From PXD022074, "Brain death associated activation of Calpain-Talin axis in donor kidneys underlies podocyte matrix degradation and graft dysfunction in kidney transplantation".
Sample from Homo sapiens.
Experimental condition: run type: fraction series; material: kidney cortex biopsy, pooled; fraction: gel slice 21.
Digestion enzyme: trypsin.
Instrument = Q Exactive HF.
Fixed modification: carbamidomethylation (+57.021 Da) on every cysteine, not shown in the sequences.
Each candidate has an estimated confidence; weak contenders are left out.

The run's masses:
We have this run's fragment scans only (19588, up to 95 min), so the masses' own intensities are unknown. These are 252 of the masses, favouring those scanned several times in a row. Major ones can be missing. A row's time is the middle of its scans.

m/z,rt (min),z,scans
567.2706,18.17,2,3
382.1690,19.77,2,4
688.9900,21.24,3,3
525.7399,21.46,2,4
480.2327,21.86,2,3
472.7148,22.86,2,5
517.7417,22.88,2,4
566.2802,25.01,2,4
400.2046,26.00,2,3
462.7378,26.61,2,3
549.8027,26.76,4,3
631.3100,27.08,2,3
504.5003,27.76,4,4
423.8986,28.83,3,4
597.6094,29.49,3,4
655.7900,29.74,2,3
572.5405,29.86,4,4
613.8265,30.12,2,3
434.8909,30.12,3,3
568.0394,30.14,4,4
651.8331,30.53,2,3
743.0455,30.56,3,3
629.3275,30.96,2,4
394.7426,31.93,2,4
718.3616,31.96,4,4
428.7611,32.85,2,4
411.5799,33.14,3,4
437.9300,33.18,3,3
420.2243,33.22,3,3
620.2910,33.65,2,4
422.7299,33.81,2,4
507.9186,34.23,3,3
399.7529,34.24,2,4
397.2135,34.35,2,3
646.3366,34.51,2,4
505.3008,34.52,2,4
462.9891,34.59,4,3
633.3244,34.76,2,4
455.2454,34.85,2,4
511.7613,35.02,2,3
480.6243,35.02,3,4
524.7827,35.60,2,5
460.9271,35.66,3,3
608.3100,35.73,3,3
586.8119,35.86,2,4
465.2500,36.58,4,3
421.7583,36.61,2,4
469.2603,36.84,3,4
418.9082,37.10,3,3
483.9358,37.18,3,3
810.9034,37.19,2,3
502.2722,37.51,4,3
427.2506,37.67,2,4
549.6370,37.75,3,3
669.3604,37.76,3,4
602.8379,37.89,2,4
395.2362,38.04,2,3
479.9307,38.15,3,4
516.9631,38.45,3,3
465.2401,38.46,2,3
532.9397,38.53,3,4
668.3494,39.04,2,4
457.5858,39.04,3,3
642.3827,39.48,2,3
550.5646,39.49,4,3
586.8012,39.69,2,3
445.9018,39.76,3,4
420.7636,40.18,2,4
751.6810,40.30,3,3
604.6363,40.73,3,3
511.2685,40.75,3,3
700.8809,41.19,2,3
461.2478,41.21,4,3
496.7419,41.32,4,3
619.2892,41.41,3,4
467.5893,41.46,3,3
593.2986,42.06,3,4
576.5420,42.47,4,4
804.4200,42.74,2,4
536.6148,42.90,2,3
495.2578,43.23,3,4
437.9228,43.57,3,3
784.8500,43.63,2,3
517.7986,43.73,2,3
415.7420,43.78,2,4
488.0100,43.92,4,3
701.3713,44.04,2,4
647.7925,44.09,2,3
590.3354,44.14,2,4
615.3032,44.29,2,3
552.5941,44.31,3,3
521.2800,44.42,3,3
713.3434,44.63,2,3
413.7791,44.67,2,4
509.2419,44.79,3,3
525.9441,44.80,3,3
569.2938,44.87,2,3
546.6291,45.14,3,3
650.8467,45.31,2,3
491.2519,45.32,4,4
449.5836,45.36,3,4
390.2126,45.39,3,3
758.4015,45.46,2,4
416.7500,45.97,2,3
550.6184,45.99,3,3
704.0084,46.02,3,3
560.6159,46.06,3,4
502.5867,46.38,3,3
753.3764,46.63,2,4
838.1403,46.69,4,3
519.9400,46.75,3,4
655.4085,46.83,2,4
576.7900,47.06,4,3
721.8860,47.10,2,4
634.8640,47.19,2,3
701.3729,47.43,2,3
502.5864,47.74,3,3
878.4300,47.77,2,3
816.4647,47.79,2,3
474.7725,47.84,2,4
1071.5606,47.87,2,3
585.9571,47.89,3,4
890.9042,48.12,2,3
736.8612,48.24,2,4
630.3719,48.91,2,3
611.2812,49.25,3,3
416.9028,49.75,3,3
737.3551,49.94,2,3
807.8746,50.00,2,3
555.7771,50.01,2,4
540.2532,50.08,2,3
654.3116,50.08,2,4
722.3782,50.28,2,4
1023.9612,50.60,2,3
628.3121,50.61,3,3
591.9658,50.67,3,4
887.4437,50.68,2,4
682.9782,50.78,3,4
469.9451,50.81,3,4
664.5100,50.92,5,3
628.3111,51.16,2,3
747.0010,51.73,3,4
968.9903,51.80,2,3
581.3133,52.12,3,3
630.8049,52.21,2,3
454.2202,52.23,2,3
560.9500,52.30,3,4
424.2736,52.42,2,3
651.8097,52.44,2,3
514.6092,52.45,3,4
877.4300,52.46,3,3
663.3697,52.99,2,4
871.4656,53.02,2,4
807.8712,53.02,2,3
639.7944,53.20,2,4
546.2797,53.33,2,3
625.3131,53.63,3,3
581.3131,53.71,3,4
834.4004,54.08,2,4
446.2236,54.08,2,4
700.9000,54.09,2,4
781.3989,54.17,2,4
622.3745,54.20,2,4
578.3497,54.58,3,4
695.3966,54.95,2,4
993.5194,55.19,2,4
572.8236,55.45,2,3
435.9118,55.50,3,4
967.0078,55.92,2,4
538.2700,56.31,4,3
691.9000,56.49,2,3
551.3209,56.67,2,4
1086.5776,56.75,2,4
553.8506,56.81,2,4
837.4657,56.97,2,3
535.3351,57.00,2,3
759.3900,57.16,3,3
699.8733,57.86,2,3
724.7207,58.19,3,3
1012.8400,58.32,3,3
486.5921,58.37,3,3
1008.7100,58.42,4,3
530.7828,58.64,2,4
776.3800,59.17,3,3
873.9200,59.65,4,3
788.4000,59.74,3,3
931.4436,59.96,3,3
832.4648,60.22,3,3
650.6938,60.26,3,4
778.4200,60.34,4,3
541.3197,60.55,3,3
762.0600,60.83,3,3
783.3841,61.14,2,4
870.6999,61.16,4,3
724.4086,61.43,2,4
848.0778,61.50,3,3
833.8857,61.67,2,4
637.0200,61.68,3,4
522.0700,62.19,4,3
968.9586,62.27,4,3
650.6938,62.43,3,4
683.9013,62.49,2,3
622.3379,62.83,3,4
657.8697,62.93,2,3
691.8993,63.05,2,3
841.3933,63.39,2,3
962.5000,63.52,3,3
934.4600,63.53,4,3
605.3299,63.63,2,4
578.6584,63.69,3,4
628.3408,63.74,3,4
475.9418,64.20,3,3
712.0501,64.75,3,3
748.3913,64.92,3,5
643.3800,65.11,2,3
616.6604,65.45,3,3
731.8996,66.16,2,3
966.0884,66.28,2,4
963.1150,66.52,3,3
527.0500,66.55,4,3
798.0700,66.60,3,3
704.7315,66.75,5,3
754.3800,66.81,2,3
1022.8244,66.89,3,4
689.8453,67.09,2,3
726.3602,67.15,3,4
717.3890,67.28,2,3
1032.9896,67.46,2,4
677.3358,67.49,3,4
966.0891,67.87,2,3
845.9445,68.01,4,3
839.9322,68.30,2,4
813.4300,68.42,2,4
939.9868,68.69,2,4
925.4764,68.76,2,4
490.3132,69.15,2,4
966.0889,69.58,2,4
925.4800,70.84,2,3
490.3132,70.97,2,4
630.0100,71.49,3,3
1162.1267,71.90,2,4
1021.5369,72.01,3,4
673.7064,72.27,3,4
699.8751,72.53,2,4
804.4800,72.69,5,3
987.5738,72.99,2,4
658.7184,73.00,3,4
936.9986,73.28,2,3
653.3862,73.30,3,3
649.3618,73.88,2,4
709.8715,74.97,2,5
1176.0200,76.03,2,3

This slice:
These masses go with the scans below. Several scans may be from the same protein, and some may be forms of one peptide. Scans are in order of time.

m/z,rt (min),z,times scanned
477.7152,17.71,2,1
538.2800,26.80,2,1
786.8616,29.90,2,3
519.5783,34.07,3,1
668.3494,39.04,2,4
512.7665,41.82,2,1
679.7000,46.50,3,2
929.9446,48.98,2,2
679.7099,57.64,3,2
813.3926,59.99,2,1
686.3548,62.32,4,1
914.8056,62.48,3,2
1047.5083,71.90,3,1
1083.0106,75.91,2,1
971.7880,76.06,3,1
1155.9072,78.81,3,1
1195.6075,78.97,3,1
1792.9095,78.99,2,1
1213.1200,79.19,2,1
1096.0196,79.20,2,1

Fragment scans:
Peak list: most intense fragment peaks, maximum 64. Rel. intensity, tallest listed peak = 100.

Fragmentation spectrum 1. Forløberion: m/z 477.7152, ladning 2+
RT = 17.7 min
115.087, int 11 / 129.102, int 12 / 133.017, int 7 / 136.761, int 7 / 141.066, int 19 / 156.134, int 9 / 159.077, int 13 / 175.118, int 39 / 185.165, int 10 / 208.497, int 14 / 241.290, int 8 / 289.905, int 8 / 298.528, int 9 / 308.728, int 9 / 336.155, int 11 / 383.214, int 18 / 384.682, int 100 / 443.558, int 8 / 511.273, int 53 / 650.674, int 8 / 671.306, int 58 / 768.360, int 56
Likeliest peptide: ADPCQAHR (very high, 99%)
Source protein: Uromodulin (UMOD, P07911)
Assigned peaks: 175.12 -> y1, 383.21 -> y3, 511.27 -> y4, 671.31 -> y5, 336.16 -> y5^2+, 768.36 -> y6, 384.68 -> y6^2+, 159.08 -> a2

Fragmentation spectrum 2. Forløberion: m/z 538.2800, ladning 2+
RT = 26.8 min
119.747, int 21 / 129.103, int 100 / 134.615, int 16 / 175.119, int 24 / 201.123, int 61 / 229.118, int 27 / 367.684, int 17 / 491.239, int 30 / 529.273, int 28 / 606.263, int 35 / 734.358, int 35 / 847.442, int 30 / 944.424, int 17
Likeliest peptide: EVLKDMGQR (very high, 99%)
Source protein: Mitochondrial import inner membrane translocase subunit Tim22 (TIMM22, Q9Y584)
Assigned peaks: 175.12 -> y1, 491.24 -> y4, 606.26 -> y5, 734.36 -> y6, 367.68 -> y6^2+, 847.44 -> y7, 229.12 -> b2, 201.12 -> a2, 529.27 -> precursor-18^2+

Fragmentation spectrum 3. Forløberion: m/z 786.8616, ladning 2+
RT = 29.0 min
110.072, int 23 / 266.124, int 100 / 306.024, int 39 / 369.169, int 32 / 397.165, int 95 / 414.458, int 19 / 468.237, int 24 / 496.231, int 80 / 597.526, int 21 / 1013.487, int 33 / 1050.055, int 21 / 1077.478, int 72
Likeliest peptide: AGHMVPSDQGDM(+15.99)ALK (low, 60%); alternatively something else (low, 40%)
Source protein: Retinoid-inducible serine carboxypeptidase (SCPEP1, Q9HB40), if the peptide is right
Assigned peaks: 1077.48 -> y10, 266.12 -> b3, 397.17 -> b4, 496.23 -> b5, 1013.49 -> y10-64, 369.17 -> a4, 468.24 -> a5, 110.07 -> immonium H

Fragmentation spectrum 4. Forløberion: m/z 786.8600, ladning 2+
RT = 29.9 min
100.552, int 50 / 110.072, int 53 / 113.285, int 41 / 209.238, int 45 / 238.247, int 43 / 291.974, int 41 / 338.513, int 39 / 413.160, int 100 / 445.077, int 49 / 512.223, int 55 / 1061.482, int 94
Likeliest peptide: AGHM(+15.99)VPSDQGDMALK (low, 60%); alternatively something else (low, 40%)
Source protein: Retinoid-inducible serine carboxypeptidase (SCPEP1, Q9HB40), if the peptide is right
Assigned peaks: 1061.48 -> y10, 413.16 -> b4, 512.22 -> b5, 110.07 -> immonium H

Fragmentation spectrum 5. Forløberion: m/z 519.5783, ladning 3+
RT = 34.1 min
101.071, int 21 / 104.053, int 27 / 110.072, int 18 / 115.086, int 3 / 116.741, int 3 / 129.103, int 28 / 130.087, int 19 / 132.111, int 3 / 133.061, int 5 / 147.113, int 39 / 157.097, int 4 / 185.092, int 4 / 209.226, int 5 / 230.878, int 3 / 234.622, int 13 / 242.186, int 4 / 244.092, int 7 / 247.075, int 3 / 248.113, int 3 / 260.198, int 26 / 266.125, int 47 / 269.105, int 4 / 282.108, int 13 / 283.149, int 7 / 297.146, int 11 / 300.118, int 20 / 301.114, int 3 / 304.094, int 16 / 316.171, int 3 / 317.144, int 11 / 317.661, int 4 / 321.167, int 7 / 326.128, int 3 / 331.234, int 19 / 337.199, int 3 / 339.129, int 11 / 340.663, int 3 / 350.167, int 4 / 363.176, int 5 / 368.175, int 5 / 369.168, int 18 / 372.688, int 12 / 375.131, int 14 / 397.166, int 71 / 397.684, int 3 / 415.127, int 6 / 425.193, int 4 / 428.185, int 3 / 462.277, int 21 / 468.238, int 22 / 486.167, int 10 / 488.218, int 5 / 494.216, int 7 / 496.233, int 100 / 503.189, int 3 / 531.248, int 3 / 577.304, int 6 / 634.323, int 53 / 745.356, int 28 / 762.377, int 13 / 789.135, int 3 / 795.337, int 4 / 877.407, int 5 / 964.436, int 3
Likeliest peptide: AGHMVPSDQGDMALK (very high, 99%)
Source protein: Retinoid-inducible serine carboxypeptidase (SCPEP1, Q9HB40)
Assigned peaks: 147.11 -> y1, 260.20 -> y2, 331.23 -> y3, 462.28 -> y4, 577.30 -> y5, 634.32 -> y6, 317.66 -> y6^2+, 762.38 -> y7, 877.41 -> y8, 964.44 -> y9, 531.25 -> y10^2+, 266.13 -> b3, 397.17 -> b4, 496.23 -> b5, 297.15 -> b6^2+, 340.66 -> b7^2+, 795.34 -> b8, 129.10 -> y1-18, 130.09 -> y1-17, 242.19 -> y2-18, 745.36 -> y7-17, 372.69 -> y7-18^2+, 248.11 -> b3-18, 101.07 -> a2, 369.17 -> a4, 468.24 -> a5, 157.10 -> int(PS-28), 185.09 -> int(PS), 244.09 -> int(DQ), 247.08 -> int(DM), 269.11 -> int(HM), 282.11 -> int(PSD-18), 300.12 -> int(PSD), 301.11 -> int(DQG), 304.09 -> int(GDM), 316.17 -> int(MAL), 326.13 -> int(GHM), 368.18 -> int(HMV), 375.13 -> int(GDMA), 425.19 -> int(GHMV), 104.05 -> immonium M, 110.07 -> immonium H

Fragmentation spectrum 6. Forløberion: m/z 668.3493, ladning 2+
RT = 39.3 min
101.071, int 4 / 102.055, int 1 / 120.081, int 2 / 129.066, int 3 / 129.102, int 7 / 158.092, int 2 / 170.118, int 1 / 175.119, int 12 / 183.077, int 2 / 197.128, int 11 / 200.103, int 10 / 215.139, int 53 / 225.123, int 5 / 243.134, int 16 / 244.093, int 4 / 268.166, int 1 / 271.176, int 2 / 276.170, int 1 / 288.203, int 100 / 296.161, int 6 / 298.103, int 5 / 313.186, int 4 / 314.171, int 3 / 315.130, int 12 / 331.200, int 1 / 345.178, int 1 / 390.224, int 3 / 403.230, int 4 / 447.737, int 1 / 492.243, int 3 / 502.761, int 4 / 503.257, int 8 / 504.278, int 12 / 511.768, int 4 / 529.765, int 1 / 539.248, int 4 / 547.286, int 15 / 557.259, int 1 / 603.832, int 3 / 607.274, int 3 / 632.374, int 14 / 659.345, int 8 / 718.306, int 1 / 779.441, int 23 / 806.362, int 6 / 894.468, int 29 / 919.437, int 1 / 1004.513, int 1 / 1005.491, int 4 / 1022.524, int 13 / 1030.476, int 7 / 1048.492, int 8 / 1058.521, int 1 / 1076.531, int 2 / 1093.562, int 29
Likeliest peptide: EIAQDFKTDLR (very high, 99%)
Source protein: Histone H3.3 (H3-3A, P84243) (or a close relative)
Assigned peaks: 175.12 -> y1, 288.20 -> y2, 403.23 -> y3, 504.28 -> y4, 632.37 -> y5, 779.44 -> y6, 390.22 -> y6^2+, 894.47 -> y7, 447.74 -> y7^2+, 1022.52 -> y8, 511.77 -> y8^2+, 1093.56 -> y9, 547.29 -> y9^2+, 603.83 -> y10^2+, 243.13 -> b2, 314.17 -> b3, 557.26 -> b5, 1048.49 -> b9, 158.09 -> y1-17, 271.18 -> y2-17, 1004.51 -> y8-18, 1005.49 -> y8-17, 502.76 -> y8-18^2+, 503.26 -> y8-17^2+, 1076.53 -> y9-17, 225.12 -> b2-18, 296.16 -> b3-18, 539.25 -> b5-18, 1030.48 -> b9-18, 102.06 -> a1, 215.14 -> a2, 659.35 -> precursor-18^2+, 200.10 -> int(AQ), 244.09 -> int(QD), 276.17 -> int(FK), 313.19 -> int(IAQ), 315.13 -> int(AQD), 345.18 -> int(KTD), 492.24 -> int(DFKT), 101.07 -> immonium Q, 120.08 -> immonium F

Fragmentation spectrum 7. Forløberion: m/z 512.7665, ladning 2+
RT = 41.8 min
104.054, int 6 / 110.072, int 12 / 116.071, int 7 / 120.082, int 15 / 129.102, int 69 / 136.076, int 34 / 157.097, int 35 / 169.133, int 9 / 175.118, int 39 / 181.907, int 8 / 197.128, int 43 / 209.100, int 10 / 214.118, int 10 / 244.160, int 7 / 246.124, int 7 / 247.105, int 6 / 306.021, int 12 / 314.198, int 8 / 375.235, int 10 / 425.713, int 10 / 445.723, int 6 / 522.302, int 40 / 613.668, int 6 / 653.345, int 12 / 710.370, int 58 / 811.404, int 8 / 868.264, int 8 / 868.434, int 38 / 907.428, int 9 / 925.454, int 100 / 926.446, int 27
Likeliest peptide: VGGTGMFTVR (very high, 99%)
Source protein: Uromodulin (UMOD, P07911)
Assigned peaks: 175.12 -> y1, 375.24 -> y3, 522.30 -> y4, 653.35 -> y5, 710.37 -> y6, 811.40 -> y7, 868.43 -> y8, 925.45 -> y9, 157.10 -> b2, 214.12 -> b3, 425.71 -> y8-18^2+, 129.10 -> a2, 104.05 -> immonium M, 120.08 -> immonium F

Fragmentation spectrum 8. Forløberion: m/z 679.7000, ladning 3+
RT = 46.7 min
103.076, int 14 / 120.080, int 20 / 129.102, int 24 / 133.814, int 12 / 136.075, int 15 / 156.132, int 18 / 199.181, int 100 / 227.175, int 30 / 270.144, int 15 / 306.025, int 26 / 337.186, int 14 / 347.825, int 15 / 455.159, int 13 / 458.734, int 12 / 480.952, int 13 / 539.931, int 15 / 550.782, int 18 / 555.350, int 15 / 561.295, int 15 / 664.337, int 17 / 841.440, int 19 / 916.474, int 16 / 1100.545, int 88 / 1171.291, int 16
Likeliest peptide: LLEPGSLGGIPSPAKSEEQK (high, 90%)
Source protein: Mitochondrial import inner membrane translocase subunit Tim22 (TIMM22, Q9Y584)
Assigned peaks: 916.47 -> y8, 458.73 -> y8^2+, 1100.55 -> y10, 550.78 -> y10^2+, 664.34 -> y13^2+, 841.44 -> y17^2+, 561.30 -> y17^3+, 227.18 -> b2, 129.10 -> y1-18, 199.18 -> a2

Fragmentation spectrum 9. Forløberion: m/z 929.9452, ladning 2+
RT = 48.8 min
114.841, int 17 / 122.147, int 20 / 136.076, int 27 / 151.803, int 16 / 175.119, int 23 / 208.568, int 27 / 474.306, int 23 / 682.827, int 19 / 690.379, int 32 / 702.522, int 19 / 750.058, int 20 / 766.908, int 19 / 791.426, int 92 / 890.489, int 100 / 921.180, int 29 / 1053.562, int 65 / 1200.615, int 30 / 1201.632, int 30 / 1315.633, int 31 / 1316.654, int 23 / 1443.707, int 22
Likeliest peptide: GTQEQDFYVTSETVVR (very high, 99%)
Source protein: Plasma serine protease inhibitor (SERPINA5, P05154)
Assigned peaks: 175.12 -> y1, 474.31 -> y4, 690.38 -> y6, 791.43 -> y7, 890.49 -> y8, 1053.56 -> y9, 1200.62 -> y10, 1315.63 -> y11, 1443.71 -> y12, 136.08 -> immonium Y

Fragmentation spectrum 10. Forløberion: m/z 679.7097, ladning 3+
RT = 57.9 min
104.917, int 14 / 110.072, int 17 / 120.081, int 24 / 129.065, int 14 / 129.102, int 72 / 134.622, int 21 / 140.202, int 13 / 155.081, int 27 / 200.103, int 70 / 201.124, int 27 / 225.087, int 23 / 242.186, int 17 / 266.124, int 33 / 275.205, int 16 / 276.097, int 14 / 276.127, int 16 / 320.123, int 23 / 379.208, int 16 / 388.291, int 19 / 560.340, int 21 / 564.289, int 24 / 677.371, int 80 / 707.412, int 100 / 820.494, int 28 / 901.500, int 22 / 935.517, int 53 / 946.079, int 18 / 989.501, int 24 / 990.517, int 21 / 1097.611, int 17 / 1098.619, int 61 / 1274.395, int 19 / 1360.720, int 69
Likeliest peptide: AGAVGAHLPASGLDIFGDLKK (very high, 99%)
Source protein: Signal peptidase complex catalytic subunit SEC11C (SEC11C, Q9BY50)
Assigned peaks: 275.21 -> y2, 388.29 -> y3, 560.34 -> y5, 707.41 -> y6, 820.49 -> y7, 935.52 -> y8, 1360.72 -> y13, 129.07 -> b2, 200.10 -> b3, 564.29 -> b7, 677.37 -> b8, 989.50 -> b12, 129.10 -> y1-18, 242.19 -> int(LK), 266.12 -> int(GAH), 320.12 -> int(FGD), 379.21 -> int(GAHL), 110.07 -> immonium H, 120.08 -> immonium F

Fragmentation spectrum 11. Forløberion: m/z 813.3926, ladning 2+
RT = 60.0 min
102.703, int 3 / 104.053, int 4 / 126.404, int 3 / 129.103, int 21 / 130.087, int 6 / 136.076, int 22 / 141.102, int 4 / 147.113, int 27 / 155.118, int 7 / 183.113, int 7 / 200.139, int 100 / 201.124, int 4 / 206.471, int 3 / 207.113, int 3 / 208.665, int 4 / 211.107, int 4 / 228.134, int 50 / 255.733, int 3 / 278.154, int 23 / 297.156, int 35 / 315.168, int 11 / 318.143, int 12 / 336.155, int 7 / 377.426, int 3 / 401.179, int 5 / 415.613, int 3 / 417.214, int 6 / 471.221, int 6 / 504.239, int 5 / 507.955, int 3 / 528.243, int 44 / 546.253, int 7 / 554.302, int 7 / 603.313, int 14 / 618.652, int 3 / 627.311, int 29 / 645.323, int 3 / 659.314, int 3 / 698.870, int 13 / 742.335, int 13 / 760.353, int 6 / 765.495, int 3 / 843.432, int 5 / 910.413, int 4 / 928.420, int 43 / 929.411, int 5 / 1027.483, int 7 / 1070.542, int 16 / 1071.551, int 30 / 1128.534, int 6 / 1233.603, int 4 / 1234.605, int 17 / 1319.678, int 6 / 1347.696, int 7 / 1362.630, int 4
Likeliest peptide: unidentified

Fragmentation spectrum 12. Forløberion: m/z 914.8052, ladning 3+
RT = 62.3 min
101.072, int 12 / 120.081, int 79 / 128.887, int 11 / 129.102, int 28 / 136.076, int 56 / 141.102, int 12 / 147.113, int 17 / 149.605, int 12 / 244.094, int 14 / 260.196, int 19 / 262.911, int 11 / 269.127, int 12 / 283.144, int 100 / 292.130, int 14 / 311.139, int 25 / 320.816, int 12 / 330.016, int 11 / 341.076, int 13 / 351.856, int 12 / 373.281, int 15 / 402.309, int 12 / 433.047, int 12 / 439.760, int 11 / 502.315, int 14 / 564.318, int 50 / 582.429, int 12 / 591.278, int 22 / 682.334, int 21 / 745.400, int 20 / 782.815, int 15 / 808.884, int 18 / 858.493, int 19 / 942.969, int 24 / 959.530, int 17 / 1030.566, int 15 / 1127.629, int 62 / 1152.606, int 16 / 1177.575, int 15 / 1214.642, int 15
Likeliest peptide: FYQDLKDRDVTFSPATIENELIK (very high, 99%)
Source protein: Mesencephalic astrocyte-derived neurotrophic factor (MANF, P55145)
Assigned peaks: 147.11 -> y1, 260.20 -> y2, 373.28 -> y3, 502.32 -> y4, 745.40 -> y6, 858.49 -> y7, 959.53 -> y8, 1030.57 -> y9, 1127.63 -> y10, 564.32 -> y10^2+, 1214.64 -> y11, 1152.61 -> y20^2+, 311.14 -> b2, 591.28 -> b9^2+, 942.97 -> b16^2+, 129.10 -> y1-18, 682.33 -> b11-18^2+, 283.14 -> a2, 244.09 -> int(QD), 292.13 -> int(YQ), 101.07 -> immonium Q, 120.08 -> immonium F, 136.08 -> immonium Y

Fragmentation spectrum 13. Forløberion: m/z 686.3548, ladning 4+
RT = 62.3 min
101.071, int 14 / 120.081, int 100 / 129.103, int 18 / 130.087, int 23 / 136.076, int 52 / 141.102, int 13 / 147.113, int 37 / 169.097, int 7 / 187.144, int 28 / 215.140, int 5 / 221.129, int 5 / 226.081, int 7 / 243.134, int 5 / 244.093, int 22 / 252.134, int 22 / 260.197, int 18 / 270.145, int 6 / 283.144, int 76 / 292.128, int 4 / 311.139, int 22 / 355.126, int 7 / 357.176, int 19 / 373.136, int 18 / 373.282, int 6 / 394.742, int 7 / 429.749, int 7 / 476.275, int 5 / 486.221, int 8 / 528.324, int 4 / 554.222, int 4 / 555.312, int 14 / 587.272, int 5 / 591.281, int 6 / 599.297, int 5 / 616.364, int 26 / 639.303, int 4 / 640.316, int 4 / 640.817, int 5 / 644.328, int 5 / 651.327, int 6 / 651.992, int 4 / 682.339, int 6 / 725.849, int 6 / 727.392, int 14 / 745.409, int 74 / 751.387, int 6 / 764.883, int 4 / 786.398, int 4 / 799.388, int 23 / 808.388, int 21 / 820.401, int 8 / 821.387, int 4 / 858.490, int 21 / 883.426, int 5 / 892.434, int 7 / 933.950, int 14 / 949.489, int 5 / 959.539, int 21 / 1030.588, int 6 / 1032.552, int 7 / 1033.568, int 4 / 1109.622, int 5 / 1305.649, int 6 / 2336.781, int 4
The same neutral mass as scan 12, in a different charge state and at about the same time. Shared peaks include that scan's b2, b9^2+, y1, y2, y3, y6, y7 and y8.
Likeliest peptide: FYQDLKDRDVTFSPATIENELIK (very high, 99%)
Source protein: Mesencephalic astrocyte-derived neurotrophic factor (MANF, P55145)
Assigned peaks: 147.11 -> y1, 260.20 -> y2, 373.28 -> y3, 187.14 -> y3^2+, 616.36 -> y5, 745.41 -> y6, 858.49 -> y7, 429.75 -> y7^2+, 959.54 -> y8, 311.14 -> b2, 554.22 -> b4, 591.28 -> b9^2+, 640.82 -> b10^2+, 764.88 -> b12^2+, 808.39 -> b13^2+, 892.43 -> b15^2+, 129.10 -> y1-18, 130.09 -> y1-17, 727.39 -> y6-18, 1109.62 -> y10-18, 555.31 -> y10-18^2+, 682.34 -> b11-18^2+, 799.39 -> b13-18^2+, 883.43 -> b15-18^2+, 933.95 -> b16-18^2+, 283.14 -> a2, 141.10 -> int(PA-28), 169.10 -> int(PA), 215.14 -> int(TI), 243.13 -> int(IE), 244.09 -> int(QD), 252.13 -> int(PAT-18), 270.15 -> int(PAT), 292.13 -> int(YQ), 355.13 -> int(ENE-18), 357.18 -> int(QDL), 373.14 -> int(ENE), 486.22 -> int(IENE), 101.07 -> immonium Q, 120.08 -> immonium F, 136.08 -> immonium Y

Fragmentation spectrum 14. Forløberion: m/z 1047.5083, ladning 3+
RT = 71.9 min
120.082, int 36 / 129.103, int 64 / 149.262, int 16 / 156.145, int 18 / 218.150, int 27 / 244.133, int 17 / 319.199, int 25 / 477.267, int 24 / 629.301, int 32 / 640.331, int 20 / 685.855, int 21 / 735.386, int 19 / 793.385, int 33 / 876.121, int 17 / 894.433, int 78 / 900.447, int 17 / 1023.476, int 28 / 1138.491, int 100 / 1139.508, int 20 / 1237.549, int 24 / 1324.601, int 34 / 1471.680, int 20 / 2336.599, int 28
Likeliest peptide: KDPEGLFLQDNIVAEFSVDETGQMSATAK (very high, 99%)
Source protein: Retinol-binding protein 4 (RBP4, P02753)
Assigned peaks: 218.15 -> y2, 319.20 -> y3, 477.27 -> y5, 793.39 -> y8, 894.43 -> y9, 1023.48 -> y10, 1138.49 -> y11, 1324.60 -> y13, 1471.68 -> y14, 244.13 -> b2, 640.33 -> b6, 629.30 -> b11^2+, 685.86 -> b12^2+, 735.39 -> b13^2+, 129.10 -> y1-18, 900.45 -> b16-17^2+, 120.08 -> immonium F

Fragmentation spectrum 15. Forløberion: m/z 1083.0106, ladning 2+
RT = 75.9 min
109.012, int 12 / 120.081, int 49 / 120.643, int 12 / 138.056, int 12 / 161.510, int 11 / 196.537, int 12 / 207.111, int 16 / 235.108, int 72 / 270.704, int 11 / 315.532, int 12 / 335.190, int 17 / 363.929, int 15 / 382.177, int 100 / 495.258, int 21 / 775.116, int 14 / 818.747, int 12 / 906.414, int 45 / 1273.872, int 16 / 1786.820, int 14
Likeliest peptide: AYFILDEFLM(+15.99)GGDVQDTSK (high, 90%)
Source protein: AP-1 complex subunit sigma-1A (AP1S1, P61966)
Assigned peaks: 335.19 -> y3, 906.41 -> y9, 235.11 -> b2, 382.18 -> b3, 495.26 -> b4, 207.11 -> a2, 120.08 -> immonium F

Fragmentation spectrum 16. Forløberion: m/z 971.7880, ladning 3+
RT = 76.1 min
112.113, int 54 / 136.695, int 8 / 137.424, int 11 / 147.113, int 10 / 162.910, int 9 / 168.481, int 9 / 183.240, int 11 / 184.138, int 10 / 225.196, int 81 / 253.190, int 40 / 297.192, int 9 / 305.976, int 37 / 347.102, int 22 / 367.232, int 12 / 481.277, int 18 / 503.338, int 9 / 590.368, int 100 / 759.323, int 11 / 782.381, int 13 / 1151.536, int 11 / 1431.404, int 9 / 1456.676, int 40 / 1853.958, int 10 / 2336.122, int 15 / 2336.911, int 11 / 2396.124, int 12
Likeliest peptide: (+26.02)-LLNNWDVCADMVGTFTDTEDPAKFK (low, 40%); alternatively something else (low, 60%)
Source protein: Retinol-binding protein 4 (RBP4, P02753), if the peptide is right
Assigned peaks: 147.11 -> y1, 590.37 -> y5, 1151.54 -> y10, 1456.68 -> y13, 253.19 -> b2, 367.23 -> b3, 481.28 -> b4, 782.38 -> b6, 112.11 -> a1, 225.20 -> a2, 297.19 -> int(PAK), 347.10 -> int(CAD)

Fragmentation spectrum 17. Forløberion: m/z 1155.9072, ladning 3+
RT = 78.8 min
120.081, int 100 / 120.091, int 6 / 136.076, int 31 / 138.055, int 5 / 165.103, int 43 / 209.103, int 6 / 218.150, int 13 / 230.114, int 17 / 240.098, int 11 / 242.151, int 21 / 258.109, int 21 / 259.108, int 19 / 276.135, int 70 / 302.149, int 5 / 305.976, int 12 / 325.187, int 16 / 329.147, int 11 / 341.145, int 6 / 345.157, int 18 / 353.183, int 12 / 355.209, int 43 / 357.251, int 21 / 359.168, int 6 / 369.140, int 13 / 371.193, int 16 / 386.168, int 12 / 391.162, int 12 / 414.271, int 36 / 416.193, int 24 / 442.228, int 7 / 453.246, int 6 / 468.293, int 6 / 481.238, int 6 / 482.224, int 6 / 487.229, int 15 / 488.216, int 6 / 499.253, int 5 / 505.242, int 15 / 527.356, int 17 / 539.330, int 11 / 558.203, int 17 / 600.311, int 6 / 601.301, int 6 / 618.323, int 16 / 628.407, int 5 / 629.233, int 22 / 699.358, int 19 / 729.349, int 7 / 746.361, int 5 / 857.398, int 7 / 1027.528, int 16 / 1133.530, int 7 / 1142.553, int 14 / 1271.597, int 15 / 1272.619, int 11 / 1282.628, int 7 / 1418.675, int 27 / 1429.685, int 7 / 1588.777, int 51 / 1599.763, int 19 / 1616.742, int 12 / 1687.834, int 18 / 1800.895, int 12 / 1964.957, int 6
Likeliest peptide: FQSAAIGALQEAS(+27.99)EAYLVGLFEDTNLCAIHAK (very low, 35%); alternatively something else (moderate, 65%)
Source protein: Histone H3.3 (H3-3A, P84243), if the peptide is right
Assigned peaks: 218.15 -> y2, 355.21 -> y3, 468.29 -> y4, 539.33 -> y5, 699.36 -> y6, 1027.53 -> y9, 1142.55 -> y10, 1271.60 -> y11, 1418.68 -> y12, 1588.78 -> y14, 1687.83 -> y15, 276.14 -> b2, 505.24 -> b5, 618.32 -> b6, 259.11 -> b2-17, 345.16 -> b3-18, 416.19 -> b4-18, 487.23 -> b5-18, 488.22 -> b5-17, 600.31 -> b6-18, 601.30 -> b6-17, 729.35 -> b8-17, 209.10 -> int(HA), 230.11 -> int(SAA), 240.10 -> int(QE-18), 242.15 -> int(LQ), 258.11 -> int(QE), 329.15 -> int(QEA), 353.18 -> int(LQE-18), 371.19 -> int(LQE), 442.23 -> int(ALQE), 120.08 -> immonium F, 136.08 -> immonium Y

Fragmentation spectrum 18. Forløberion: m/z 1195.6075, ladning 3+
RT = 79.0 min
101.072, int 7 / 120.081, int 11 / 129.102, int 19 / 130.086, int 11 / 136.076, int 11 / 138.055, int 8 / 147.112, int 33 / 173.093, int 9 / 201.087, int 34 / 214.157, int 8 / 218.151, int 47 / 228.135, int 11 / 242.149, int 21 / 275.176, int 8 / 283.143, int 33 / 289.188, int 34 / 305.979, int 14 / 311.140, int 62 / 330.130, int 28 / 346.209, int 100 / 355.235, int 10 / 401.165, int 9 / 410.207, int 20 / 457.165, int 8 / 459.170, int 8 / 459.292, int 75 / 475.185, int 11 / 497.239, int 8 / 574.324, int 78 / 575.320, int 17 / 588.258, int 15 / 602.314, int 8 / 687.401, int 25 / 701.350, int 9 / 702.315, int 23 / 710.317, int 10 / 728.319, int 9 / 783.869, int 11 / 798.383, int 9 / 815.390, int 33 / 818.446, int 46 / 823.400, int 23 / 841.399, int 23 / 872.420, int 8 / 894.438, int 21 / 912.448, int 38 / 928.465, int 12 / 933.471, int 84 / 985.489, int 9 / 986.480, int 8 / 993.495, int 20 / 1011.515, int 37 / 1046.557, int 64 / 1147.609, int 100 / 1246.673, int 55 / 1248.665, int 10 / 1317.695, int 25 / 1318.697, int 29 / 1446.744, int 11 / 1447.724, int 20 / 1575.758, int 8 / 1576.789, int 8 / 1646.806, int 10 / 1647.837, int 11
Likeliest peptide: YFVSSGSIAVNADSSVQLLAEEAVTLDMLDLGAAK (very high, 99%)
Source protein: ATP synthase F(1) complex subunit delta, mitochondrial (ATP5F1D, P30049)
Assigned peaks: 147.11 -> y1, 218.15 -> y2, 289.19 -> y3, 346.21 -> y4, 459.29 -> y5, 574.32 -> y6, 687.40 -> y7, 818.45 -> y8, 933.47 -> y9, 1046.56 -> y10, 1147.61 -> y11, 1246.67 -> y12, 1317.70 -> y13, 1446.74 -> y14, 1646.81 -> y16, 311.14 -> b2, 410.21 -> b3, 497.24 -> b4, 728.32 -> b7, 841.40 -> b8, 912.45 -> b9, 1011.52 -> b10, 129.10 -> y1-18, 130.09 -> y1-17, 710.32 -> b7-18, 823.40 -> b8-18, 894.44 -> b9-18, 993.50 -> b10-18, 283.14 -> a2, 173.09 -> int(AE-28), 201.09 -> int(AE), 214.16 -> int(QL-28), 228.14 -> int(VQ), 242.15 -> int(QL), 330.13 -> int(AEE), 355.24 -> int(QLL), 401.17 -> int(AEEA), 475.19 -> int(DMLD), 101.07 -> immonium Q, 120.08 -> immonium F, 136.08 -> immonium Y, 1318.70 -> y13 isotope

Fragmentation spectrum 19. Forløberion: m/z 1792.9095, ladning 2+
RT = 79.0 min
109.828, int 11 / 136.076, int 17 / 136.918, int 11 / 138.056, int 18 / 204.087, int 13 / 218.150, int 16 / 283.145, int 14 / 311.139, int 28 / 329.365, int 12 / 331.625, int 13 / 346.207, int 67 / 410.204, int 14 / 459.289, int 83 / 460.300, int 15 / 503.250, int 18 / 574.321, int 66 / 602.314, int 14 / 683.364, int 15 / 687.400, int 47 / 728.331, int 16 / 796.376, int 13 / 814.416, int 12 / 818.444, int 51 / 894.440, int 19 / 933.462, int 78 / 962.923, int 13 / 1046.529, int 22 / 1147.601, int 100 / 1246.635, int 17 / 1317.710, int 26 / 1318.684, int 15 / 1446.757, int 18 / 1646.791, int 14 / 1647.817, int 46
The same neutral mass as scan 18, in a different charge state and at about the same time. Recurring here: that scan's y5, y6, y7, y8, y9, y11, y13 and y14.
Likeliest peptide: YFVSSGSIAVNADSSVQLLAEEAVTLDMLDLGAAK (high, 90%)
Source protein: ATP synthase F(1) complex subunit delta, mitochondrial (ATP5F1D, P30049)
Assigned peaks: 218.15 -> y2, 346.21 -> y4, 459.29 -> y5, 574.32 -> y6, 687.40 -> y7, 818.44 -> y8, 933.46 -> y9, 1147.60 -> y11, 1317.71 -> y13, 1446.76 -> y14, 311.14 -> b2, 410.20 -> b3, 728.33 -> b7, 894.44 -> b9-18, 283.15 -> a2, 136.08 -> immonium Y

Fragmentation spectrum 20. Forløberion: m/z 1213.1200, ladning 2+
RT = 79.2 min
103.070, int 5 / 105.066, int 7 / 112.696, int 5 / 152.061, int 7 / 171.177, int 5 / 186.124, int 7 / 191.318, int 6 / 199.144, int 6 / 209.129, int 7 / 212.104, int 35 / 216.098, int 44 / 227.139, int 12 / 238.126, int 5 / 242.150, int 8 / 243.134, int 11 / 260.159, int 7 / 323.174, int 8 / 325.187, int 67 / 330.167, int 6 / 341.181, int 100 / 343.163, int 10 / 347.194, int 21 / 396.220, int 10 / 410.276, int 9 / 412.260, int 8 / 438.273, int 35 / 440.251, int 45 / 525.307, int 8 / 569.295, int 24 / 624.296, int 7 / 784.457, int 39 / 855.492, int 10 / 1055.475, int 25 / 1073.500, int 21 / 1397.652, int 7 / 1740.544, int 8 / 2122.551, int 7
Likeliest peptide: (+42.01)-ALNVEPDGTGLTCSLAPNIISQL (low, 40%); alternatively something else (low, 60%)
Source protein: Peroxiredoxin-5, mitochondrial (PRDX5, P30044), if the peptide is right
Assigned peaks: 260.16 -> y2, 347.19 -> y3, 784.46 -> y7, 855.49 -> y8, 227.14 -> b2, 341.18 -> b3, 440.25 -> b4, 569.30 -> b5, 242.15 -> y2-18, 243.13 -> y2-17, 330.17 -> y3-17, 209.13 -> b2-18, 323.17 -> b3-18, 199.14 -> a2, 212.10 -> int(PN), 216.10 -> int(SQ), 325.19 -> int(PNI), 343.16 -> int(NVE), 438.27 -> int(PNII), 525.31 -> int(PNIIS)

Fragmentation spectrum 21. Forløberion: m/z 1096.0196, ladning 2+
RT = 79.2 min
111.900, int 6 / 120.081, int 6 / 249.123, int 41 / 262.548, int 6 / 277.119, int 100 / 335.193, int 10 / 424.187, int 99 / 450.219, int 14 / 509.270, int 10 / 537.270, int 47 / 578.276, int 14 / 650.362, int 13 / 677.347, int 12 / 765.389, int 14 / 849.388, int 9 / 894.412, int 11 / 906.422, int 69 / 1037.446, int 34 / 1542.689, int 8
Likeliest peptide: (+42.01)-AYFILDEFLMGGDVQDTSK (high, 90%)
Source protein: AP-1 complex subunit sigma-1A (AP1S1, P61966)
Assigned peaks: 335.19 -> y3, 450.22 -> y4, 578.28 -> y5, 677.35 -> y6, 849.39 -> y8, 906.42 -> y9, 1037.45 -> y10, 277.12 -> b2, 424.19 -> b3, 537.27 -> b4, 650.36 -> b5, 765.39 -> b6, 894.41 -> b7, 249.12 -> a2, 120.08 -> immonium F

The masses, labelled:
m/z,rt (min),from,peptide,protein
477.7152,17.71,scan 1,ADPCQAHR,UMOD
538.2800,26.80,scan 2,EVLKDMGQR,TIMM22
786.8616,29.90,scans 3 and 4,AGHMVPSDQGDM(+15.99)ALK (uncertain),"SCPEP1, if the peptide is right"
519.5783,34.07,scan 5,AGHMVPSDQGDMALK,SCPEP1
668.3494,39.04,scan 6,EIAQDFKTDLR,H3-3A (or a close relative)
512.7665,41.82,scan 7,VGGTGMFTVR,UMOD
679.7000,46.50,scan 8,LLEPGSLGGIPSPAKSEEQK,TIMM22
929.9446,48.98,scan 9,GTQEQDFYVTSETVVR,SERPINA5
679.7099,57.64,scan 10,AGAVGAHLPASGLDIFGDLKK,SEC11C
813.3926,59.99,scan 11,unlabelled,-
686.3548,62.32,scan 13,FYQDLKDRDVTFSPATIENELIK,MANF
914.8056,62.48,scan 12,FYQDLKDRDVTFSPATIENELIK,MANF
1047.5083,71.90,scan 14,KDPEGLFLQDNIVAEFSVDETGQMSATAK,RBP4
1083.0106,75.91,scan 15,AYFILDEFLM(+15.99)GGDVQDTSK,AP1S1
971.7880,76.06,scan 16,(+26.02)-LLNNWDVCADMVGTFTDTEDPAKFK (only a guess),"RBP4, if the peptide is right"
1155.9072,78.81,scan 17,FQSAAIGALQEAS(+27.99)EAYLVGLFEDTNLCAIHAK (only a guess),"H3-3A, if the peptide is right"
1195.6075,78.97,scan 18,YFVSSGSIAVNADSSVQLLAEEAVTLDMLDLGAAK,ATP5F1D
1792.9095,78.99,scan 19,YFVSSGSIAVNADSSVQLLAEEAVTLDMLDLGAAK,ATP5F1D
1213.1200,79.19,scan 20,(+42.01)-ALNVEPDGTGLTCSLAPNIISQL (only a guess),"PRDX5, if the peptide is right"
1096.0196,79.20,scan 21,(+42.01)-AYFILDEFLMGGDVQDTSK,AP1S1

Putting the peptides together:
- Scans 1 and 7: 2 peptides of Uromodulin (UMOD, P07911). These scans cover residues 171-178 and 450-459 of its 640 residues.
- Scans 2 and 8: 2 peptides of Mitochondrial import inner membrane translocase subunit Tim22 (TIMM22, Q9Y584). These scans cover residues 41-60 and 113-121 of its 194 residues.